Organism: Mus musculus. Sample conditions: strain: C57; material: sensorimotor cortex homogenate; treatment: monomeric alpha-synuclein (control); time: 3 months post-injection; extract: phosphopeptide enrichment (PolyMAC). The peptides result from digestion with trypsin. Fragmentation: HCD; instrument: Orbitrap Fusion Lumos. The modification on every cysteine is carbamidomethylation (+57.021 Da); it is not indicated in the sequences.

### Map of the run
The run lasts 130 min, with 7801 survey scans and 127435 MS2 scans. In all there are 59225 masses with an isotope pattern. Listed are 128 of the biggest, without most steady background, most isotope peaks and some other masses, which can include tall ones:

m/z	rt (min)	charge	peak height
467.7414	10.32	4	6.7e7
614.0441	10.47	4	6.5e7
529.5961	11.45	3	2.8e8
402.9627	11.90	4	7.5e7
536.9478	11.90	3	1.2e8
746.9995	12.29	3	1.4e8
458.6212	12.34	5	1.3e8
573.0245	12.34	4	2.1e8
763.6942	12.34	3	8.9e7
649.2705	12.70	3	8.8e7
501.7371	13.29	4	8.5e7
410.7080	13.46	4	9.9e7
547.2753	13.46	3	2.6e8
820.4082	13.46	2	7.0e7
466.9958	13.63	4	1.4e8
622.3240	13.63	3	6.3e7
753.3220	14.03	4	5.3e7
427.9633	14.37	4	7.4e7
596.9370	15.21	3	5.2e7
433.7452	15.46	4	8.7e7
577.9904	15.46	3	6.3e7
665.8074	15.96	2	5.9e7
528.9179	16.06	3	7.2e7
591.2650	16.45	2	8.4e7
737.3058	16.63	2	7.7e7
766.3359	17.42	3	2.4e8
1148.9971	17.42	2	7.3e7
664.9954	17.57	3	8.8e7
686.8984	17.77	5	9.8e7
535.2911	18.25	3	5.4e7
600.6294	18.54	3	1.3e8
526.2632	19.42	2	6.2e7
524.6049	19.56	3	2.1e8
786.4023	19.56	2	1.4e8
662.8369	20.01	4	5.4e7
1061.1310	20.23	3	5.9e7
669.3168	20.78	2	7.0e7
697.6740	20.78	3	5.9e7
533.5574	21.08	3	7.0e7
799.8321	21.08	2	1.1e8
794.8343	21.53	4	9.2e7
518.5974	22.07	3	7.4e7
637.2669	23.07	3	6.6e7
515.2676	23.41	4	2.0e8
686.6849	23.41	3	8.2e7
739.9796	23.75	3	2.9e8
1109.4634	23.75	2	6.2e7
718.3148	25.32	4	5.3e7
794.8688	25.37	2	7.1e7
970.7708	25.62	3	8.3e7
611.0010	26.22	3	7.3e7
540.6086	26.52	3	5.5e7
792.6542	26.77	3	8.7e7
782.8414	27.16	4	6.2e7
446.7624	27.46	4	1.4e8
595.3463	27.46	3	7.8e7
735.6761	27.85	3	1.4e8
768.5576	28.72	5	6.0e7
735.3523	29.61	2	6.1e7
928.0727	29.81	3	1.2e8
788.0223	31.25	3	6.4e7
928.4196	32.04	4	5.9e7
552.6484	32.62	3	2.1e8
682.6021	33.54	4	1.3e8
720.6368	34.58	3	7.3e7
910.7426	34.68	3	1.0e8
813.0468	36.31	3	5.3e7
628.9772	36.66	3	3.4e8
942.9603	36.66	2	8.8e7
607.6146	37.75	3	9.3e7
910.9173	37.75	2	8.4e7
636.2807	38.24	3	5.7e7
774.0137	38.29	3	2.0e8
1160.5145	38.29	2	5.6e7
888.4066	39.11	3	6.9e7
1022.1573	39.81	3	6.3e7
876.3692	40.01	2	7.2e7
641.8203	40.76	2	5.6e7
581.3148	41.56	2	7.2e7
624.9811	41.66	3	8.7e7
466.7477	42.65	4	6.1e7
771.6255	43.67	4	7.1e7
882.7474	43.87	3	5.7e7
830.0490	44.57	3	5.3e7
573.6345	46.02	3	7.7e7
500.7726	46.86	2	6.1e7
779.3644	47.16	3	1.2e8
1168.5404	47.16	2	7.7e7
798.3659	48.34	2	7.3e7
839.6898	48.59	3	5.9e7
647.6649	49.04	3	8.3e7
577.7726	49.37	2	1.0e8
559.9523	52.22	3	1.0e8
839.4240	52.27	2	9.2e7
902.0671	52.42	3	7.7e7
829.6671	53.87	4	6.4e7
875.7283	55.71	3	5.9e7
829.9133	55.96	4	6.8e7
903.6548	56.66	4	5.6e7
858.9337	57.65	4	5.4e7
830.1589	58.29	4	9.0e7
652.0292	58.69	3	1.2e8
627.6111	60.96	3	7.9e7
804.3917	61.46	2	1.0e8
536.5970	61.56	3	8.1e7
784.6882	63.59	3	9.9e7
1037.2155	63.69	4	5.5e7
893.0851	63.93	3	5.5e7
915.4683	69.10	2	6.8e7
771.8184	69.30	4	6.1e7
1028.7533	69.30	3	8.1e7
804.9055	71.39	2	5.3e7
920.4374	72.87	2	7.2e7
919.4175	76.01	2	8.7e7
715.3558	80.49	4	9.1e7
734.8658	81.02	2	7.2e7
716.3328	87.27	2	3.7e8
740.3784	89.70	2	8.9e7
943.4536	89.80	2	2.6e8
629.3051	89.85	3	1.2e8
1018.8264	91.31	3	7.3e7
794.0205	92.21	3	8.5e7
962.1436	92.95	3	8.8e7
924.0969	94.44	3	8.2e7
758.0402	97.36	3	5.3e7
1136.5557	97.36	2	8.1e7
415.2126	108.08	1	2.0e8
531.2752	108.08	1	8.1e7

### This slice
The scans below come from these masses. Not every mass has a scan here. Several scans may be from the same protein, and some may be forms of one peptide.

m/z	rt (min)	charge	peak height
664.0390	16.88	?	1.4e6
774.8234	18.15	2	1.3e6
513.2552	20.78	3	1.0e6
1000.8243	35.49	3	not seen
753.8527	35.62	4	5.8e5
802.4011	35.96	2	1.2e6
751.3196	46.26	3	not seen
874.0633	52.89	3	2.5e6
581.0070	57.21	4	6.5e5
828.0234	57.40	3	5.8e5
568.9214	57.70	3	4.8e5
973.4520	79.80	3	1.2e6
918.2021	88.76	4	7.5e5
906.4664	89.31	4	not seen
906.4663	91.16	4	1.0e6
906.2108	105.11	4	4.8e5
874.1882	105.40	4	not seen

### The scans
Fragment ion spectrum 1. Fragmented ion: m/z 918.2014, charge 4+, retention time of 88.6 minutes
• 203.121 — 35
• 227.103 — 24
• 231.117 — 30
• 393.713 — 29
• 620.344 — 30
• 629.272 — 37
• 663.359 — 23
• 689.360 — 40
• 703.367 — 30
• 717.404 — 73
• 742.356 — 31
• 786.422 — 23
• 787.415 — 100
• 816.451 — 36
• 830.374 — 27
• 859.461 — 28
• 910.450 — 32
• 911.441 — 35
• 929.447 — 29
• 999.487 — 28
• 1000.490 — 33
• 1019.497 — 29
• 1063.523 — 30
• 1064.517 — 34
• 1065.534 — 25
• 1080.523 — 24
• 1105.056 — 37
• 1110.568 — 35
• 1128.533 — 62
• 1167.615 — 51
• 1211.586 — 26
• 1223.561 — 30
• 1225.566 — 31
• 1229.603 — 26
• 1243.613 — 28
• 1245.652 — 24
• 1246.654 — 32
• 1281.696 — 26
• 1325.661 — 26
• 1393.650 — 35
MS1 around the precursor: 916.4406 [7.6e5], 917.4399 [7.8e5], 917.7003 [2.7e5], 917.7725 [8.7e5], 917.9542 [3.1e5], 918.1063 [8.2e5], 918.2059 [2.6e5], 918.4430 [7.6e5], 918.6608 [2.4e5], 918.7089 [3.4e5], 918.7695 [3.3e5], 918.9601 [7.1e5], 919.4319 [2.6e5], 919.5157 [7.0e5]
Proposed peptides:
1) GIPPPPQTAPPPPPAPYYFDSGPPPTFS(+79.97)PPPPPGR isolated at M+2 [less likely]
2) GIPPPPQTAPPPPPAPY(+79.97)YFDSGPPPTFSPPPPPGR isolated at M+2 [less likely]
3) GIPPPPQTAPPPPPAPYY(+79.97)FDSGPPPTFSPPPPPGR isolated at M+2 [less likely]
These differ only in where the modification sits.
Assignments, assuming the first: 717.404 is y7, 620.344 is y6, 393.713 is y8-H3PO4++, 859.461 is b9, 663.359 is y13-H3PO4++, 786.422 is y8-H3PO4

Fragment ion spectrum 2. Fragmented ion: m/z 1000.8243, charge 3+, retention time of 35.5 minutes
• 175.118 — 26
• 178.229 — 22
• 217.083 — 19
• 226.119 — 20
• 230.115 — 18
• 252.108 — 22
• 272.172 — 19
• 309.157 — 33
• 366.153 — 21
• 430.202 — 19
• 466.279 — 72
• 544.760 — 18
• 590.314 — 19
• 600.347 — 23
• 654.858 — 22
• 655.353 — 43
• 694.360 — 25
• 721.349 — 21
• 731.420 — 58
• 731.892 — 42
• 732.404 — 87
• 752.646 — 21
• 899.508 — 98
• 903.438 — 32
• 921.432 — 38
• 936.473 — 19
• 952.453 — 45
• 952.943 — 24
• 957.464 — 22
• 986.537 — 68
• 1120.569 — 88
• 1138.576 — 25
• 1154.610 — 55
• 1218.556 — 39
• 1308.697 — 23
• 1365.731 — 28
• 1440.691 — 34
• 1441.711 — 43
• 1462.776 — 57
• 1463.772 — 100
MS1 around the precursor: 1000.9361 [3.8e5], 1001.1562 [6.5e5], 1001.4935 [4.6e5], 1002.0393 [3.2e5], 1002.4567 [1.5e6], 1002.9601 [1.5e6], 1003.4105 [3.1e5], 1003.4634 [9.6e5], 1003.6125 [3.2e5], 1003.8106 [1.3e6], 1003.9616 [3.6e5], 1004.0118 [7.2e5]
Proposed peptides:
1) GGHNKISPS(+79.97)GPGGSGPAPGPGPASPAPPAPPPR [about even]
2) GGHNKISPSGPGGS(+79.97)GPAPGPGPASPAPPAPPPR [less likely]
3) GGHNKIS(+79.97)PSGPGGSGPAPGPGPASPAPPAPPPR [less likely]
These differ only in where the modification sits.
Assignments, assuming the first: 1463.772 is y16 iso1, 899.508 is y9, 466.279 is y4, 986.537 is y10, 731.420 is y7, 1462.776 is y16, 1154.610 is y12, 731.892 is y16++, 1440.691 is b17-H3PO4, 309.157 is internal-PGPG, 1365.731 is y15, 175.118 is y1, 694.360 is b7, 1308.697 is y14, 252.108 is b3, 654.858 is y14++, 366.153 is b4, 226.119 is internal-GPA, 272.172 is y2, 936.473 is y22-NH3++, 590.314 is b6-NH3

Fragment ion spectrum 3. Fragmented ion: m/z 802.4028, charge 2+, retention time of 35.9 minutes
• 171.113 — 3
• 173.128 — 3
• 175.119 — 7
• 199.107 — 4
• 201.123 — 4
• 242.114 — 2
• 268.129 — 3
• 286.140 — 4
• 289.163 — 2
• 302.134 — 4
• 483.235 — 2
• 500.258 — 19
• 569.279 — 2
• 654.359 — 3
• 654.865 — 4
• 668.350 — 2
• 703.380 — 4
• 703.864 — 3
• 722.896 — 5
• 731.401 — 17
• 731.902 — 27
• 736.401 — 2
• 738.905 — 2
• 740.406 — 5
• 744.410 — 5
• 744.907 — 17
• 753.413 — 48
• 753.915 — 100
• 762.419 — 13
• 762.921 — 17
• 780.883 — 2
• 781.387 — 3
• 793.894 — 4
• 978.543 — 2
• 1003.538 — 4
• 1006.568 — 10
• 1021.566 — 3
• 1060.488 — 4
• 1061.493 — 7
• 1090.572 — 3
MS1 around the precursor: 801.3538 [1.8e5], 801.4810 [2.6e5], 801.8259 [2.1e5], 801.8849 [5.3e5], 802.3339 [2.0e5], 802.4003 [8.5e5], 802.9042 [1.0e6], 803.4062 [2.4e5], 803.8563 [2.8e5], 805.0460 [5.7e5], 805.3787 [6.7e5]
Proposed peptides:
1) TPSISPVRVS(+79.97)PNNR [highly likely]
Assignments: 753.413 is precursor-H3PO4++, 500.258 is y4, 1006.568 is b10-H3PO4, 175.119 is y1, 654.865 is y12-H3PO4++ iso1, 199.107 is b2, 286.140 is b3, 793.894 is precursor-NH3++, 268.129 is b3-H2O, 654.359 is y12-H3PO4++, 171.113 is a2, 668.350 is y6-H3PO4, 483.235 is y4-NH3, 289.163 is y2, 569.279 is y5-H3PO4

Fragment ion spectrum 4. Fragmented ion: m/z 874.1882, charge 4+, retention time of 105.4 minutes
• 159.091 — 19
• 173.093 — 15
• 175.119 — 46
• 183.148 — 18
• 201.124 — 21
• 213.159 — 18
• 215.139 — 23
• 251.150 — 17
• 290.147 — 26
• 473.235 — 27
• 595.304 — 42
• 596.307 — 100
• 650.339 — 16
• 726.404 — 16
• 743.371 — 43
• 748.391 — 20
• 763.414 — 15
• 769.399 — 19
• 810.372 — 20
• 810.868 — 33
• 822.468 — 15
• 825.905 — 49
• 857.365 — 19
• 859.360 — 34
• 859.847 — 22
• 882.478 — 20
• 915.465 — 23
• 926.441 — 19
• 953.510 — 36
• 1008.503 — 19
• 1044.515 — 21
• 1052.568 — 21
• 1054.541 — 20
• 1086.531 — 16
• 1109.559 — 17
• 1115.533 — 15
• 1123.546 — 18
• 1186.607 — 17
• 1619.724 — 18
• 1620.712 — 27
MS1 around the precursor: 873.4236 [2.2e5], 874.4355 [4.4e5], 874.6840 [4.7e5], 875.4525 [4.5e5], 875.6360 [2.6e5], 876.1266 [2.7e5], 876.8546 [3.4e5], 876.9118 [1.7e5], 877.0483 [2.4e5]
Proposed peptides:
1) MPIIQDALAVLTNAVIIPHSGWENS(+79.97)PLQDDR [highly likely]
Assignments: 175.119 is y1, 743.371 is y6, 953.510 is b9, 859.360 is y14++, 810.868 is y14-H3PO4++ iso1, 290.147 is y2, 1052.568 is b10, 810.372 is y14-H3PO4++, 882.478 is b8, 159.091 is Imm-W, 769.399 is b7, 926.441 is y8-H3PO4, 1008.503 is y18-H3PO4++, 1619.724 is y14-H3PO4

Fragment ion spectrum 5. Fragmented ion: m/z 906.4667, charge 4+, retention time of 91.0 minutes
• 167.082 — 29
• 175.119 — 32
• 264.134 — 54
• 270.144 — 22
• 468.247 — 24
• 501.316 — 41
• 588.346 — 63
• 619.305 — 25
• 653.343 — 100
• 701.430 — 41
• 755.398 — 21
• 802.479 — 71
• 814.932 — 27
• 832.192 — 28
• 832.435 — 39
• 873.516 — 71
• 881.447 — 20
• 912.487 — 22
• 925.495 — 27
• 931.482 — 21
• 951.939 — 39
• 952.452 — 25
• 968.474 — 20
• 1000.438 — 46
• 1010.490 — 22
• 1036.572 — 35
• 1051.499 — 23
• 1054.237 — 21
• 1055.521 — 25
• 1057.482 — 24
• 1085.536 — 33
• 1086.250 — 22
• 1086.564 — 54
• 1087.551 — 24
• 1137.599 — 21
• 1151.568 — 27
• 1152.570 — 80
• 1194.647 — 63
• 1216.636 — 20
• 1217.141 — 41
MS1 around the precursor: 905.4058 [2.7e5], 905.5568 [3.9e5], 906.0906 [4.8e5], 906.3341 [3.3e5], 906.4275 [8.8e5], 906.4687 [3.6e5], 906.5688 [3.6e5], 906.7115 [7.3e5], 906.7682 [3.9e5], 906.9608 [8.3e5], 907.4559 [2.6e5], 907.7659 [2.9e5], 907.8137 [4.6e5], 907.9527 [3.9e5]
Proposed peptides:
1) VTS(+79.97)PPTVQSTISSSPIHQLSSTIGTYATLSPTKR [about even]
2) VTSPPTVQS(+79.97)TISSSPIHQLSSTIGTYATLSPTKR [less likely]
3) VT(+79.97)SPPTVQSTISSSPIHQLSSTIGTYATLSPTKR [less likely]
4) VTSPPTVQSTISSS(+79.97)PIHQLSSTIGTYATLSPTKR [less likely]
These differ only in where the modification sits.
Assignments, assuming the first: 802.479 is y7, 873.516 is y8, 1194.647 is y11, 588.346 is y5, 701.430 is y6, 501.316 is y4, 1217.141 is y23++ iso1, 1036.572 is y9, 175.119 is y1, 1055.521 is b20-H2O++, 270.144 is b3-H3PO4, 1216.636 is y23++
Likely interfering peptide: ADQELMTYSHDNIICGITSVSFSK, charge 3, m/z 906.09; its peaks: 468.247 is y4, 755.398 is y7, 925.495 is y9, 1085.536 is y10

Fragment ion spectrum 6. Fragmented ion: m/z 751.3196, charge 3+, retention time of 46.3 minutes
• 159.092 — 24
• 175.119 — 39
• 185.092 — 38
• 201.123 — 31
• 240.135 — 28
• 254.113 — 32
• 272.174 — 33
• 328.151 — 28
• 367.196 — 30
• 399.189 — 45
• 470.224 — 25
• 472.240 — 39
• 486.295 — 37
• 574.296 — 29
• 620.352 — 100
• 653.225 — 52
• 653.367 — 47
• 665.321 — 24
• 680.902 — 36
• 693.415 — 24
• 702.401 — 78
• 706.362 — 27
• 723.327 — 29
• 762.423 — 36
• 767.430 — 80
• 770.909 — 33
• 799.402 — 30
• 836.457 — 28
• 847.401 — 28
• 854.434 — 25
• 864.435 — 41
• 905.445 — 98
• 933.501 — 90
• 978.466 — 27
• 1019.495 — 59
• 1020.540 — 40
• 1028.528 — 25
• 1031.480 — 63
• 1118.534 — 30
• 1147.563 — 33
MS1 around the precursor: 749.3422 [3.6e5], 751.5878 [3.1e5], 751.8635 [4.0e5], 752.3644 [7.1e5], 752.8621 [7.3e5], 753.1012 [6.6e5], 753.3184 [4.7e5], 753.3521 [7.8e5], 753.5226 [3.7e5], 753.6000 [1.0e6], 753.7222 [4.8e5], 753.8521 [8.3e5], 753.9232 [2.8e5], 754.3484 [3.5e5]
Proposed peptides:
1) EDEEY(+79.97)M(+15.99)PIKNPNQDIYR isolated at M+2 [more likely than not]
Assignments: 905.445 is y7, 1019.495 is y8, 175.119 is y1, 574.296 is y9++

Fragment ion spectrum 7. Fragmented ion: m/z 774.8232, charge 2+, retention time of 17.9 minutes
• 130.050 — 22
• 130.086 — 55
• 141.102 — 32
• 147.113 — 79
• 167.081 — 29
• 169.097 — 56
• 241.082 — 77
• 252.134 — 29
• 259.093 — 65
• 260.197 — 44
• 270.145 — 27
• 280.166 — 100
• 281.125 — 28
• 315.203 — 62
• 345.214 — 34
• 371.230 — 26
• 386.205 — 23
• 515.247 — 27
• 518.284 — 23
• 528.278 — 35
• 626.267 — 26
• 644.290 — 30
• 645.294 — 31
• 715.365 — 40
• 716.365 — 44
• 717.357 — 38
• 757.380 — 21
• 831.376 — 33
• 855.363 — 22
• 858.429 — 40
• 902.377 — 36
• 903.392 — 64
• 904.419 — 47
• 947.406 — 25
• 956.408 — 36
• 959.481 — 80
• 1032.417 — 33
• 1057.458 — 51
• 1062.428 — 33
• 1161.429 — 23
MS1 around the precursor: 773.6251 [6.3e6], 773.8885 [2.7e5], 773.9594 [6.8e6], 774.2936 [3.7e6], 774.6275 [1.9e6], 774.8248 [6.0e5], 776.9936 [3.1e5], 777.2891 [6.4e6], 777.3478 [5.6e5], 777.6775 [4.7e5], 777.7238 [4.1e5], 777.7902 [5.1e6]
Proposed peptides:
1) GGS(+79.97)PLTTTQGGS(+79.97)PTK [almost certain]
Assignments: 959.481 is y10-H3PO4, 147.113 is y1, 130.086 is y1-NH3, 1057.458 is y10, 858.429 is y9-H3PO4, 956.408 is y9, 528.278 is y6-H3PO4, 345.214 is y3, 281.125 is b4-H3PO4, 855.363 is y8, 757.380 is y8-H3PO4

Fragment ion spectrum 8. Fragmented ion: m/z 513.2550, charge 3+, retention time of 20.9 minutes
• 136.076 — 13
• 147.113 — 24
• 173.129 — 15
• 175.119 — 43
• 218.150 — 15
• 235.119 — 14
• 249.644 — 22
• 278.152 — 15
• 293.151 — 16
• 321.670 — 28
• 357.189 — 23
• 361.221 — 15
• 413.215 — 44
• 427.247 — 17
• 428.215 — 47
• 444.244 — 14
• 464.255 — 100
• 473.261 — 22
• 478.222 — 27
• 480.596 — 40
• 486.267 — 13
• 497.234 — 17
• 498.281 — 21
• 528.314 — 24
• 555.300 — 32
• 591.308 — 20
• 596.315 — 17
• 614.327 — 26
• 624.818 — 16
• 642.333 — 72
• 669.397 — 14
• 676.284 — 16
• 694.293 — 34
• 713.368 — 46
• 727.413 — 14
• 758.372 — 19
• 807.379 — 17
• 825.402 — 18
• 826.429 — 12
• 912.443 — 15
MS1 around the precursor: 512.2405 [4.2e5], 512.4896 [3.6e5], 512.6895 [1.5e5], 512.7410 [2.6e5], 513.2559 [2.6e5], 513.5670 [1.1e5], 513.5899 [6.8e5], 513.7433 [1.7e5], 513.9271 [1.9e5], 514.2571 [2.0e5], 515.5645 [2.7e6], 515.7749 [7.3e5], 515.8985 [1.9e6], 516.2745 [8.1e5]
Proposed peptides:
1) RLSS(+79.97)TSLASGHSVR [about even]
2) RLS(+79.97)STSLASGHSVR [about even]
3) RLSST(+79.97)SLASGHSVR [less likely]
4) RLSSTS(+79.97)LASGHSVR [less likely]
These differ only in where the modification sits.
Assignments, assuming the first: 642.333 is y6, 713.368 is y7, 175.119 is y1, 480.596 is precursor-H3PO4+++, 694.293 is b6-H2O, 555.300 is y5, 321.670 is y6++, 614.327 is b6-H3PO4, 357.189 is y7++, 249.644 is y4++, 498.281 is y4, 825.402 is b7, 807.379 is b7-H2O, 278.152 is y5++, 361.221 is y3, 727.413 is b7-H3PO4

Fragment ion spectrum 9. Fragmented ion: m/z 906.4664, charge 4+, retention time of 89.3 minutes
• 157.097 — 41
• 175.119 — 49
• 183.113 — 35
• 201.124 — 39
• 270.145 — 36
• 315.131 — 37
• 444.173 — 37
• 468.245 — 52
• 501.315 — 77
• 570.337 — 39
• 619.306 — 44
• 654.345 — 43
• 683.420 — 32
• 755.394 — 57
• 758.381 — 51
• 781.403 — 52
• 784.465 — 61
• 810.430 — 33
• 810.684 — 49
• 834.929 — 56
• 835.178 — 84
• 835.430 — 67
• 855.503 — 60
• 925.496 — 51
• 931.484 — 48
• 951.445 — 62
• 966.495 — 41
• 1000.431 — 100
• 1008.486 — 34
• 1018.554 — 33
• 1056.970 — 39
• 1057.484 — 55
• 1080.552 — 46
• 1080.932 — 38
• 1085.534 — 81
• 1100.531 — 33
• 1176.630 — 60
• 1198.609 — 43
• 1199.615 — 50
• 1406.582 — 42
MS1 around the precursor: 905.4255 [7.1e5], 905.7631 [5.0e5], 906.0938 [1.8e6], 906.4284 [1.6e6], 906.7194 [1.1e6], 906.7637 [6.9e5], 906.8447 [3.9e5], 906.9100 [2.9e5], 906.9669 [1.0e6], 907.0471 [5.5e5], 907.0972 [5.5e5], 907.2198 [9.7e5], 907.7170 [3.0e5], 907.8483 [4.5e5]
Proposed peptides:
1) VTSPPTVQSTISSSPIHQLSSTIGTYATLS(+79.97)PTKR [highly likely]
Assignments: 501.315 is y4, 784.465 is y7-H3PO4, 1176.630 is y11-H3PO4, 855.503 is y8-H3PO4, 468.245 is y8-H2O++, 781.403 is y6, 1199.615 is b12 iso1, 175.119 is y1, 1198.609 is b12, 570.337 is y5-H3PO4, 201.124 is b2, 270.145 is b3-H2O, 183.113 is b2-H2O, 810.430 is b8, 1018.554 is y9-H3PO4, 683.420 is y6-H3PO4
Likely interfering peptide: ADQELMTYSHDNIICGITSVSFSK, charge 3, m/z 906.09; its peaks: 315.131 is b3, 444.173 is b4, 654.345 is y6, 755.394 is y7, 925.496 is y9, 1085.534 is y10

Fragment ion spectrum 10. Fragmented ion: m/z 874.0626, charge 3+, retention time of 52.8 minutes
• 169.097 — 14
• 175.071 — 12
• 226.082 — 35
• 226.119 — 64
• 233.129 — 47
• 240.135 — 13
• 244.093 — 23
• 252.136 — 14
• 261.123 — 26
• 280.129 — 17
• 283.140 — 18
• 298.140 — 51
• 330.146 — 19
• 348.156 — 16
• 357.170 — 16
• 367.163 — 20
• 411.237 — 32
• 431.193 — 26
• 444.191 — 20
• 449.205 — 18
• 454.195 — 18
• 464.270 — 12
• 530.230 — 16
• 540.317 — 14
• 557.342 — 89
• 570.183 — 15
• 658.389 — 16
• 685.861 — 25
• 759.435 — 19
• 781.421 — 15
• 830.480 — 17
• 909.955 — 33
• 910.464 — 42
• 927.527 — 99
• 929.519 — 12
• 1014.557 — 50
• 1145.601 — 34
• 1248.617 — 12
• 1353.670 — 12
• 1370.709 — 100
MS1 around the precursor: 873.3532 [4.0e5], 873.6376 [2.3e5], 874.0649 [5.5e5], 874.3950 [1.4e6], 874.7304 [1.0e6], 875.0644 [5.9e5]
Proposed peptides:
1) SSS(+79.97)LDMTPYSTPQMSPATTPANKK [about even]
2) SSSLDMT(+79.97)PYSTPQMSPATTPANKK [less likely]
3) SS(+79.97)SLDMTPYSTPQMSPATTPANKK [less likely]
These differ only in where the modification sits.
Assignments, assuming the first: 1370.709 is y13, 927.527 is y9, 557.342 is y5, 226.119 is internal-PQ, 1014.557 is y10, 233.129 is internal-PY-CO, 910.464 is y17++ iso1, 1145.601 is y11, 909.955 is y17++, 411.237 is internal-PANK, 261.123 is internal-PY, 685.861 is y13++, 244.093 is b3-H3PO4, 444.191 is internal-PQMS, 759.435 is y7, 330.146 is internal-MTP, 449.205 is internal-TPYS, 283.140 is internal-PAN, 830.480 is y8, 348.156 is internal-PYS, 658.389 is y6, 570.183 is b5, 540.317 is y5-NH3, 169.097 is internal-PA, 175.071 is b2, 464.270 is y9++, 1353.670 is y13-NH3

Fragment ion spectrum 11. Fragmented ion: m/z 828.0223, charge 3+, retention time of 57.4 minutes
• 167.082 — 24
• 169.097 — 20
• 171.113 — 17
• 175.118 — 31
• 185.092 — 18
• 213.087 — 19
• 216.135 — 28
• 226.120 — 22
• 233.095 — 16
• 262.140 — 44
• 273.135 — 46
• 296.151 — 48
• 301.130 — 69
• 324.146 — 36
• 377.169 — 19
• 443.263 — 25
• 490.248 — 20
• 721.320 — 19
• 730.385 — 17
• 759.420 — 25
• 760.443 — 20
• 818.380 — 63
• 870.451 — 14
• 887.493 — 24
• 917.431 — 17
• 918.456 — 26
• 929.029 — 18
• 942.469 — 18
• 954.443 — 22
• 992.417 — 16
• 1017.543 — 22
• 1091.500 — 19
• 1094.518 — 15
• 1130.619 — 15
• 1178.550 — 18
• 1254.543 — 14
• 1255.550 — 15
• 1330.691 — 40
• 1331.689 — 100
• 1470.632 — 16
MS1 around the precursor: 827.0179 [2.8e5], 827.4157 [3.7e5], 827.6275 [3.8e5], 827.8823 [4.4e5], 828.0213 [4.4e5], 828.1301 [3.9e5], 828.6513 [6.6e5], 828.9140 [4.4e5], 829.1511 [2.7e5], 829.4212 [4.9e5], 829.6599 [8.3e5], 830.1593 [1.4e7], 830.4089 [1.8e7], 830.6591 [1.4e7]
Proposed peptides:
1) HYT(+79.97)VGSYDSLTSHSDYVIDDK [less likely]
2) HYTVGS(+79.97)YDSLTSHSDYVIDDK [less likely]
3) HYTVGSYDS(+79.97)LTSHSDYVIDDK [less likely]
4) HYTVGSY(+79.97)DSLTSHSDYVIDDK [less likely]
These differ only in where the modification sits.
Assignments, assuming the first: 301.130 is b2, 273.135 is a2, 262.140 is y2, 954.443 is y8, 490.248 is y4, 377.169 is y3, 1091.500 is y9, 992.417 is b9-H3PO4

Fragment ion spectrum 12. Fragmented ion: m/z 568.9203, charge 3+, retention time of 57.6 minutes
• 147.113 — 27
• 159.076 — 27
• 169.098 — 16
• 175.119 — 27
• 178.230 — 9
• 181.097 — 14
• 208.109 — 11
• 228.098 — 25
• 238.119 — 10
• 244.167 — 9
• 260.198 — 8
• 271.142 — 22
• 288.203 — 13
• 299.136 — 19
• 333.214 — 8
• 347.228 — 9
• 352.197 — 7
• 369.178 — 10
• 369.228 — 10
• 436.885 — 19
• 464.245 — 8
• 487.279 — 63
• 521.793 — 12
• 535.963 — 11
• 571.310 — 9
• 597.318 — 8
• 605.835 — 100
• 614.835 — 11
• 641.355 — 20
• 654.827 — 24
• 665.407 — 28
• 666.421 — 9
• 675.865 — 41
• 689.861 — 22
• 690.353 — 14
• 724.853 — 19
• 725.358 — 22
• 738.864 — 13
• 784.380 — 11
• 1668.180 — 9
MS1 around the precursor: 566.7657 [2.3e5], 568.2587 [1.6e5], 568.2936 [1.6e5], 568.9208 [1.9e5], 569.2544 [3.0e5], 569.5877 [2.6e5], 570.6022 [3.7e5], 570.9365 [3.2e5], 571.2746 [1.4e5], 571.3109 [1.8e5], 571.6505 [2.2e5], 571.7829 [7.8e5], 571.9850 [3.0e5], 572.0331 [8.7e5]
Proposed peptides:
1) SAS(+79.97)APAS(+79.97)PREMISLK [almost certain]
Assignments: 605.835 is y11-H3PO4++, 487.279 is y8++, 147.113 is y1, 159.076 is b2, 228.098 is b3-H3PO4, 654.827 is y11++, 725.358 is y13-H3PO4++ iso1, 641.355 is y12-H3PO4++, 724.853 is y13-H3PO4++, 299.136 is b4-H3PO4, 169.098 is internal-AP, 690.353 is y12++, 521.793 is y9-H3PO4++, 347.228 is y3, 260.198 is y2

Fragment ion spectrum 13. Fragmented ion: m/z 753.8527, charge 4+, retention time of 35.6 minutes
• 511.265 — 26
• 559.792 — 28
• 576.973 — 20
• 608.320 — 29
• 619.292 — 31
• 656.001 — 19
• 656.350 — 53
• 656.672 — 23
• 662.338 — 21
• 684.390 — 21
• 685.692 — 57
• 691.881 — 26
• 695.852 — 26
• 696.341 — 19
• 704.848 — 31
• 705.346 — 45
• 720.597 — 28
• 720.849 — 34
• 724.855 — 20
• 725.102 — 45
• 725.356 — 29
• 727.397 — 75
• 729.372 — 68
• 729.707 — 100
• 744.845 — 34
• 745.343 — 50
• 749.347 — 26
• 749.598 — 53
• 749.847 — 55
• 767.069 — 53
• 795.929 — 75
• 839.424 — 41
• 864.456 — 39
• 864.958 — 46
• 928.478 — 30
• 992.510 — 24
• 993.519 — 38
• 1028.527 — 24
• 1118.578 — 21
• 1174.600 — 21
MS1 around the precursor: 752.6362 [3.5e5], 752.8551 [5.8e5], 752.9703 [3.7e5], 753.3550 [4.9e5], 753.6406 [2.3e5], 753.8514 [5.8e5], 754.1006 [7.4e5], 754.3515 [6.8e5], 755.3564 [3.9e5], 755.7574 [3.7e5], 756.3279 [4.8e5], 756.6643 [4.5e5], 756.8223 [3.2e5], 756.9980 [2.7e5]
Proposed peptides:
1) QSSDS(+79.97)ELMAQQHHAASTGLASAAGPARPR [less likely]
2) QS(+79.97)SDSELMAQQHHAASTGLASAAGPARPR [less likely]
3) QSS(+79.97)DSELMAQQHHAASTGLASAAGPARPR [less likely]
These differ only in where the modification sits.
Assignments, assuming the first: 729.707 is y22+++ iso1, 795.929 is y17++, 727.397 is y16++, 729.372 is y22+++, 685.692 is y21+++, 749.847 is precursor-NH3++++ iso1, 767.069 is y23+++, 749.598 is precursor-NH3++++, 656.350 is y14++, 864.958 is y18++ iso1, 864.456 is y18++, 928.478 is y19++, 691.881 is y15++, 749.347 is precursor-H2O++++, 992.510 is y20++

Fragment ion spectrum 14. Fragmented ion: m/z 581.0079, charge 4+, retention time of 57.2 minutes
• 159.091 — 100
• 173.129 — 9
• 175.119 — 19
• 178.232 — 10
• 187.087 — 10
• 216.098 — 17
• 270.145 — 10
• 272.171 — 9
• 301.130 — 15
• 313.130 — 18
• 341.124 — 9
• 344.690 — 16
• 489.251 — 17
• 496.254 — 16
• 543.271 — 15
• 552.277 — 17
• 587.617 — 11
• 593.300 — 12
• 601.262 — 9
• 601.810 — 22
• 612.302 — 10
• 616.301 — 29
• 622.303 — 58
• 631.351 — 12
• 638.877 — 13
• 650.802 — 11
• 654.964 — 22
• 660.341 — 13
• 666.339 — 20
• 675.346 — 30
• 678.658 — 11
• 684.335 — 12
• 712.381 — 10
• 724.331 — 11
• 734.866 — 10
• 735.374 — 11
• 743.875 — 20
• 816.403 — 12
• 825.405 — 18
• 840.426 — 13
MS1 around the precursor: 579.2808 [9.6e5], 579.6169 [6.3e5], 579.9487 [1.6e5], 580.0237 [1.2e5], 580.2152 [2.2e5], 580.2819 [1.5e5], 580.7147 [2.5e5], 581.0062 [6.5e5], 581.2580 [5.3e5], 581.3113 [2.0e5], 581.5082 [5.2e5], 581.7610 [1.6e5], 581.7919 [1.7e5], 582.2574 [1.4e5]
Proposed peptides:
1) DGWSQYHFVAS(+79.97)SSTIERDR [less likely]
2) DGWSQYHFVASS(+79.97)STIERDR [less likely]
3) DGWSQYHFVASSS(+79.97)TIERDR [less likely]
4) DGWSQYHFVASSST(+79.97)IERDR [less likely]
These differ only in where the modification sits.
Assignments, assuming the first: 159.091 is Imm-W, 675.346 is y12-H3PO4++, 601.810 is y11-H3PO4++, 654.964 is y16+++, 743.875 is y13-H3PO4++, 175.119 is y1, 825.405 is y14-H3PO4++, 552.277 is y10-H3PO4++, 216.098 is internal-SQ, 344.690 is y5++, 301.130 is internal-YH, 650.802 is y11++, 724.331 is y12++, 601.262 is y10++, 341.124 is b3-H2O

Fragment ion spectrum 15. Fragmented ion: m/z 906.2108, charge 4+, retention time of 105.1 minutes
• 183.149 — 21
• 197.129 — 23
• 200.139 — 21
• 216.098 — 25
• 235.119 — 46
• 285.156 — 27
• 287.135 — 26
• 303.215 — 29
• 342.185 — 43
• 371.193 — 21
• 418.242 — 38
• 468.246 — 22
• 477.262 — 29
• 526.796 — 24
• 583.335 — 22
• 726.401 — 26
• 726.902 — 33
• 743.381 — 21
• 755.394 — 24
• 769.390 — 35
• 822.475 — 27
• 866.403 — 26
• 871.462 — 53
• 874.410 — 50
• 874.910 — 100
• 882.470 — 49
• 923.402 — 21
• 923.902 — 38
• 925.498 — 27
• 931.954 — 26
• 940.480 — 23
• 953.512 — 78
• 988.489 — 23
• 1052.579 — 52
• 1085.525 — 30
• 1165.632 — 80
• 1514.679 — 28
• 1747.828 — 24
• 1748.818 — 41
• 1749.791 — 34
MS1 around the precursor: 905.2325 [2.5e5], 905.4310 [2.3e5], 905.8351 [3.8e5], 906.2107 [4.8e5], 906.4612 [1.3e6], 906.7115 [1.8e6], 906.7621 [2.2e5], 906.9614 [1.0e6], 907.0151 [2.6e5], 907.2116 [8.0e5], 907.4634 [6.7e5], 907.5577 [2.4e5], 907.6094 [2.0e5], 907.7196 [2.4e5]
Against scan 4, this peptide measures about 128.09 Da heavier. Recurring here: that scan's b7, b8, b9 and b10. Shifted by that mass, divided by the ion's charge: that scan's y1 to 303.215 (y2 here), y2 to 418.242 (y3 here), y6 to 871.462 (y7 here), y14++ to 923.402 (y15++ here).
Proposed peptides:
1) MPIIQDALAVLTNAVIIPHSGWENS(+79.97)PLQDDRK [highly likely]
Assignments: 874.910 is y15-H3PO4++ iso1, 953.512 is b9, 871.462 is y7, 1052.579 is b10, 874.410 is y15-H3PO4++, 882.470 is b8, 342.185 is b3, 1748.818 is y15-H3PO4 iso1, 923.902 is y15++ iso1, 418.242 is y3, 769.390 is b7, 303.215 is y2, 285.156 is internal-NAV, 287.135 is internal-TNA, 1747.828 is y15-H3PO4, 940.480 is y8-H3PO4, 583.335 is b5, 371.193 is internal-DALA, 923.402 is y15++
Likely interfering peptide: ADQELMTYSHDNIICGITSVSFSK, charge 3, m/z 906.10; its peaks: 468.246 is y4, 755.394 is y7, 925.498 is y9, 1085.525 is y10

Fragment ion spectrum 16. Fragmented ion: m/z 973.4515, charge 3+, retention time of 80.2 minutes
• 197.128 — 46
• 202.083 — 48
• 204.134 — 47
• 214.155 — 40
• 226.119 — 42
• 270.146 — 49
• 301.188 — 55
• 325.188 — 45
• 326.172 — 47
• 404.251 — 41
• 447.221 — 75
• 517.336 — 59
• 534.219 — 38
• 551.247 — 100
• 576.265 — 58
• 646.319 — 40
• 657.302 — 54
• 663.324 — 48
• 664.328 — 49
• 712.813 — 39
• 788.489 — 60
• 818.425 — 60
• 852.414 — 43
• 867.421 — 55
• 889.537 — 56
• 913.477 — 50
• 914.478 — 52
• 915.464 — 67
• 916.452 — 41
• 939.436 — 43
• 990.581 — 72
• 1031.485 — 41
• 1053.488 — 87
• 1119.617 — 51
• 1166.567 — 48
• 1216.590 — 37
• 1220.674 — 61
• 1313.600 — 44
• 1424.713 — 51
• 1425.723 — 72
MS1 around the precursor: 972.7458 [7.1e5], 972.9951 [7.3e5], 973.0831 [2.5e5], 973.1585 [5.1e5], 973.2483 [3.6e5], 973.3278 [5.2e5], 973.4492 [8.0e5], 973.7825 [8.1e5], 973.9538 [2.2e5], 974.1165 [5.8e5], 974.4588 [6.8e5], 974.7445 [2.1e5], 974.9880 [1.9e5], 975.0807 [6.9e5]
Proposed peptides:
1) NSSLS(+79.97)PGLNTSNGDGSETETTSAILASVK isolated at M+1 [about even]
2) NSSLS(+79.97)PGLNTSN(+0.98)GDGSETETTSAILASVK [less likely]
3) NSS(+79.97)LSPGLNTSNGDGSETETTSAILASVK isolated at M+1 [less likely]
Assignments, assuming the first: 990.581 is y10, 1220.674 is y12, 788.489 is y8, 517.336 is y5, 889.537 is y9, 1119.617 is y11, 1166.567 is y24-NH3++, 202.083 is b2, 852.414 is b9-H3PO4, 404.251 is y4

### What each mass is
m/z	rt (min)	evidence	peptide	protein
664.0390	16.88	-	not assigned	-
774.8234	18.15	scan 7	GGS(+79.97)PLTTTQGGS(+79.97)PTK	Ctnnd2
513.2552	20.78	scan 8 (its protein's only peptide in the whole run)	RLSS(+79.97)TSLASGHSVR (site uncertain)	Prkd2 (rests on one peptide)
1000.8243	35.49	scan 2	GGHNKISPS(+79.97)GPGGSGPAPGPGPASPAPPAPPPR (site uncertain)	Shank3
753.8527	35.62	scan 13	QSSDS(+79.97)ELMAQQHHAASTGLASAAGPARPR (site uncertain)	Shank3
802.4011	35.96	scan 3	TPSISPVRVS(+79.97)PNNR	Ctnnd2
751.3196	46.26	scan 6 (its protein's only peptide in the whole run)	EDEEY(+79.97)M(+15.99)PIKNPNQDIYR isolated at M+2 (uncertain)	Ppil4, if the peptide is right (rests on one peptide)
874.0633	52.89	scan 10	SSS(+79.97)LDMTPYSTPQMSPATTPANKK (site uncertain)	Gapvd1
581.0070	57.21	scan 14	DGWSQYHFVAS(+79.97)SSTIERDR (site uncertain)	Ctnnd2
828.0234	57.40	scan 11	HYT(+79.97)VGSYDSLTSHSDYVIDDK (site uncertain)	Shank3
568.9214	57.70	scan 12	SAS(+79.97)APAS(+79.97)PREMISLK	Ctnnd2
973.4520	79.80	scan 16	NSSLS(+79.97)PGLNTSNGDGSETETTSAILASVK isolated at M+1 (modification uncertain)	Ctnnd2
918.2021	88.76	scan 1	GIPPPPQTAPPPPPAPYYFDSGPPPTFS(+79.97)PPPPPGR isolated at M+2 (only a guess)	Shank3, if the peptide is right
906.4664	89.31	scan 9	VTSPPTVQSTISSSPIHQLSSTIGTYATLS(+79.97)PTKR	Ctnnd2
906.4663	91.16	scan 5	VTS(+79.97)PPTVQSTISSSPIHQLSSTIGTYATLSPTKR (uncertain)	Ctnnd2, if the peptide is right
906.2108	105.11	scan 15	MPIIQDALAVLTNAVIIPHSGWENS(+79.97)PLQDDRK	Ctnnd2
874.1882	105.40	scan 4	MPIIQDALAVLTNAVIIPHSGWENS(+79.97)PLQDDR	Ctnnd2

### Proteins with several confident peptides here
- Scans 2, 11 and 13: 3 peptides of SH3 and multiple ankyrin repeat domains protein 3 (Shank3, Q4ACU6). These scans cover residues 428-460, 549-569 and 1436-1464 of its 1730 residues. Scan 1 may belong here too.
- Scans 3, 4, 7, 9, 12, 14, 15 and 16: 8 peptides of Catenin delta-2 (Ctnnd2, O35927). These scans cover residues 28-56, 262-276, 328-361, 669-700, 1051-1069 and 1078-1106 of its 1247 residues. Scan 5 may belong here too.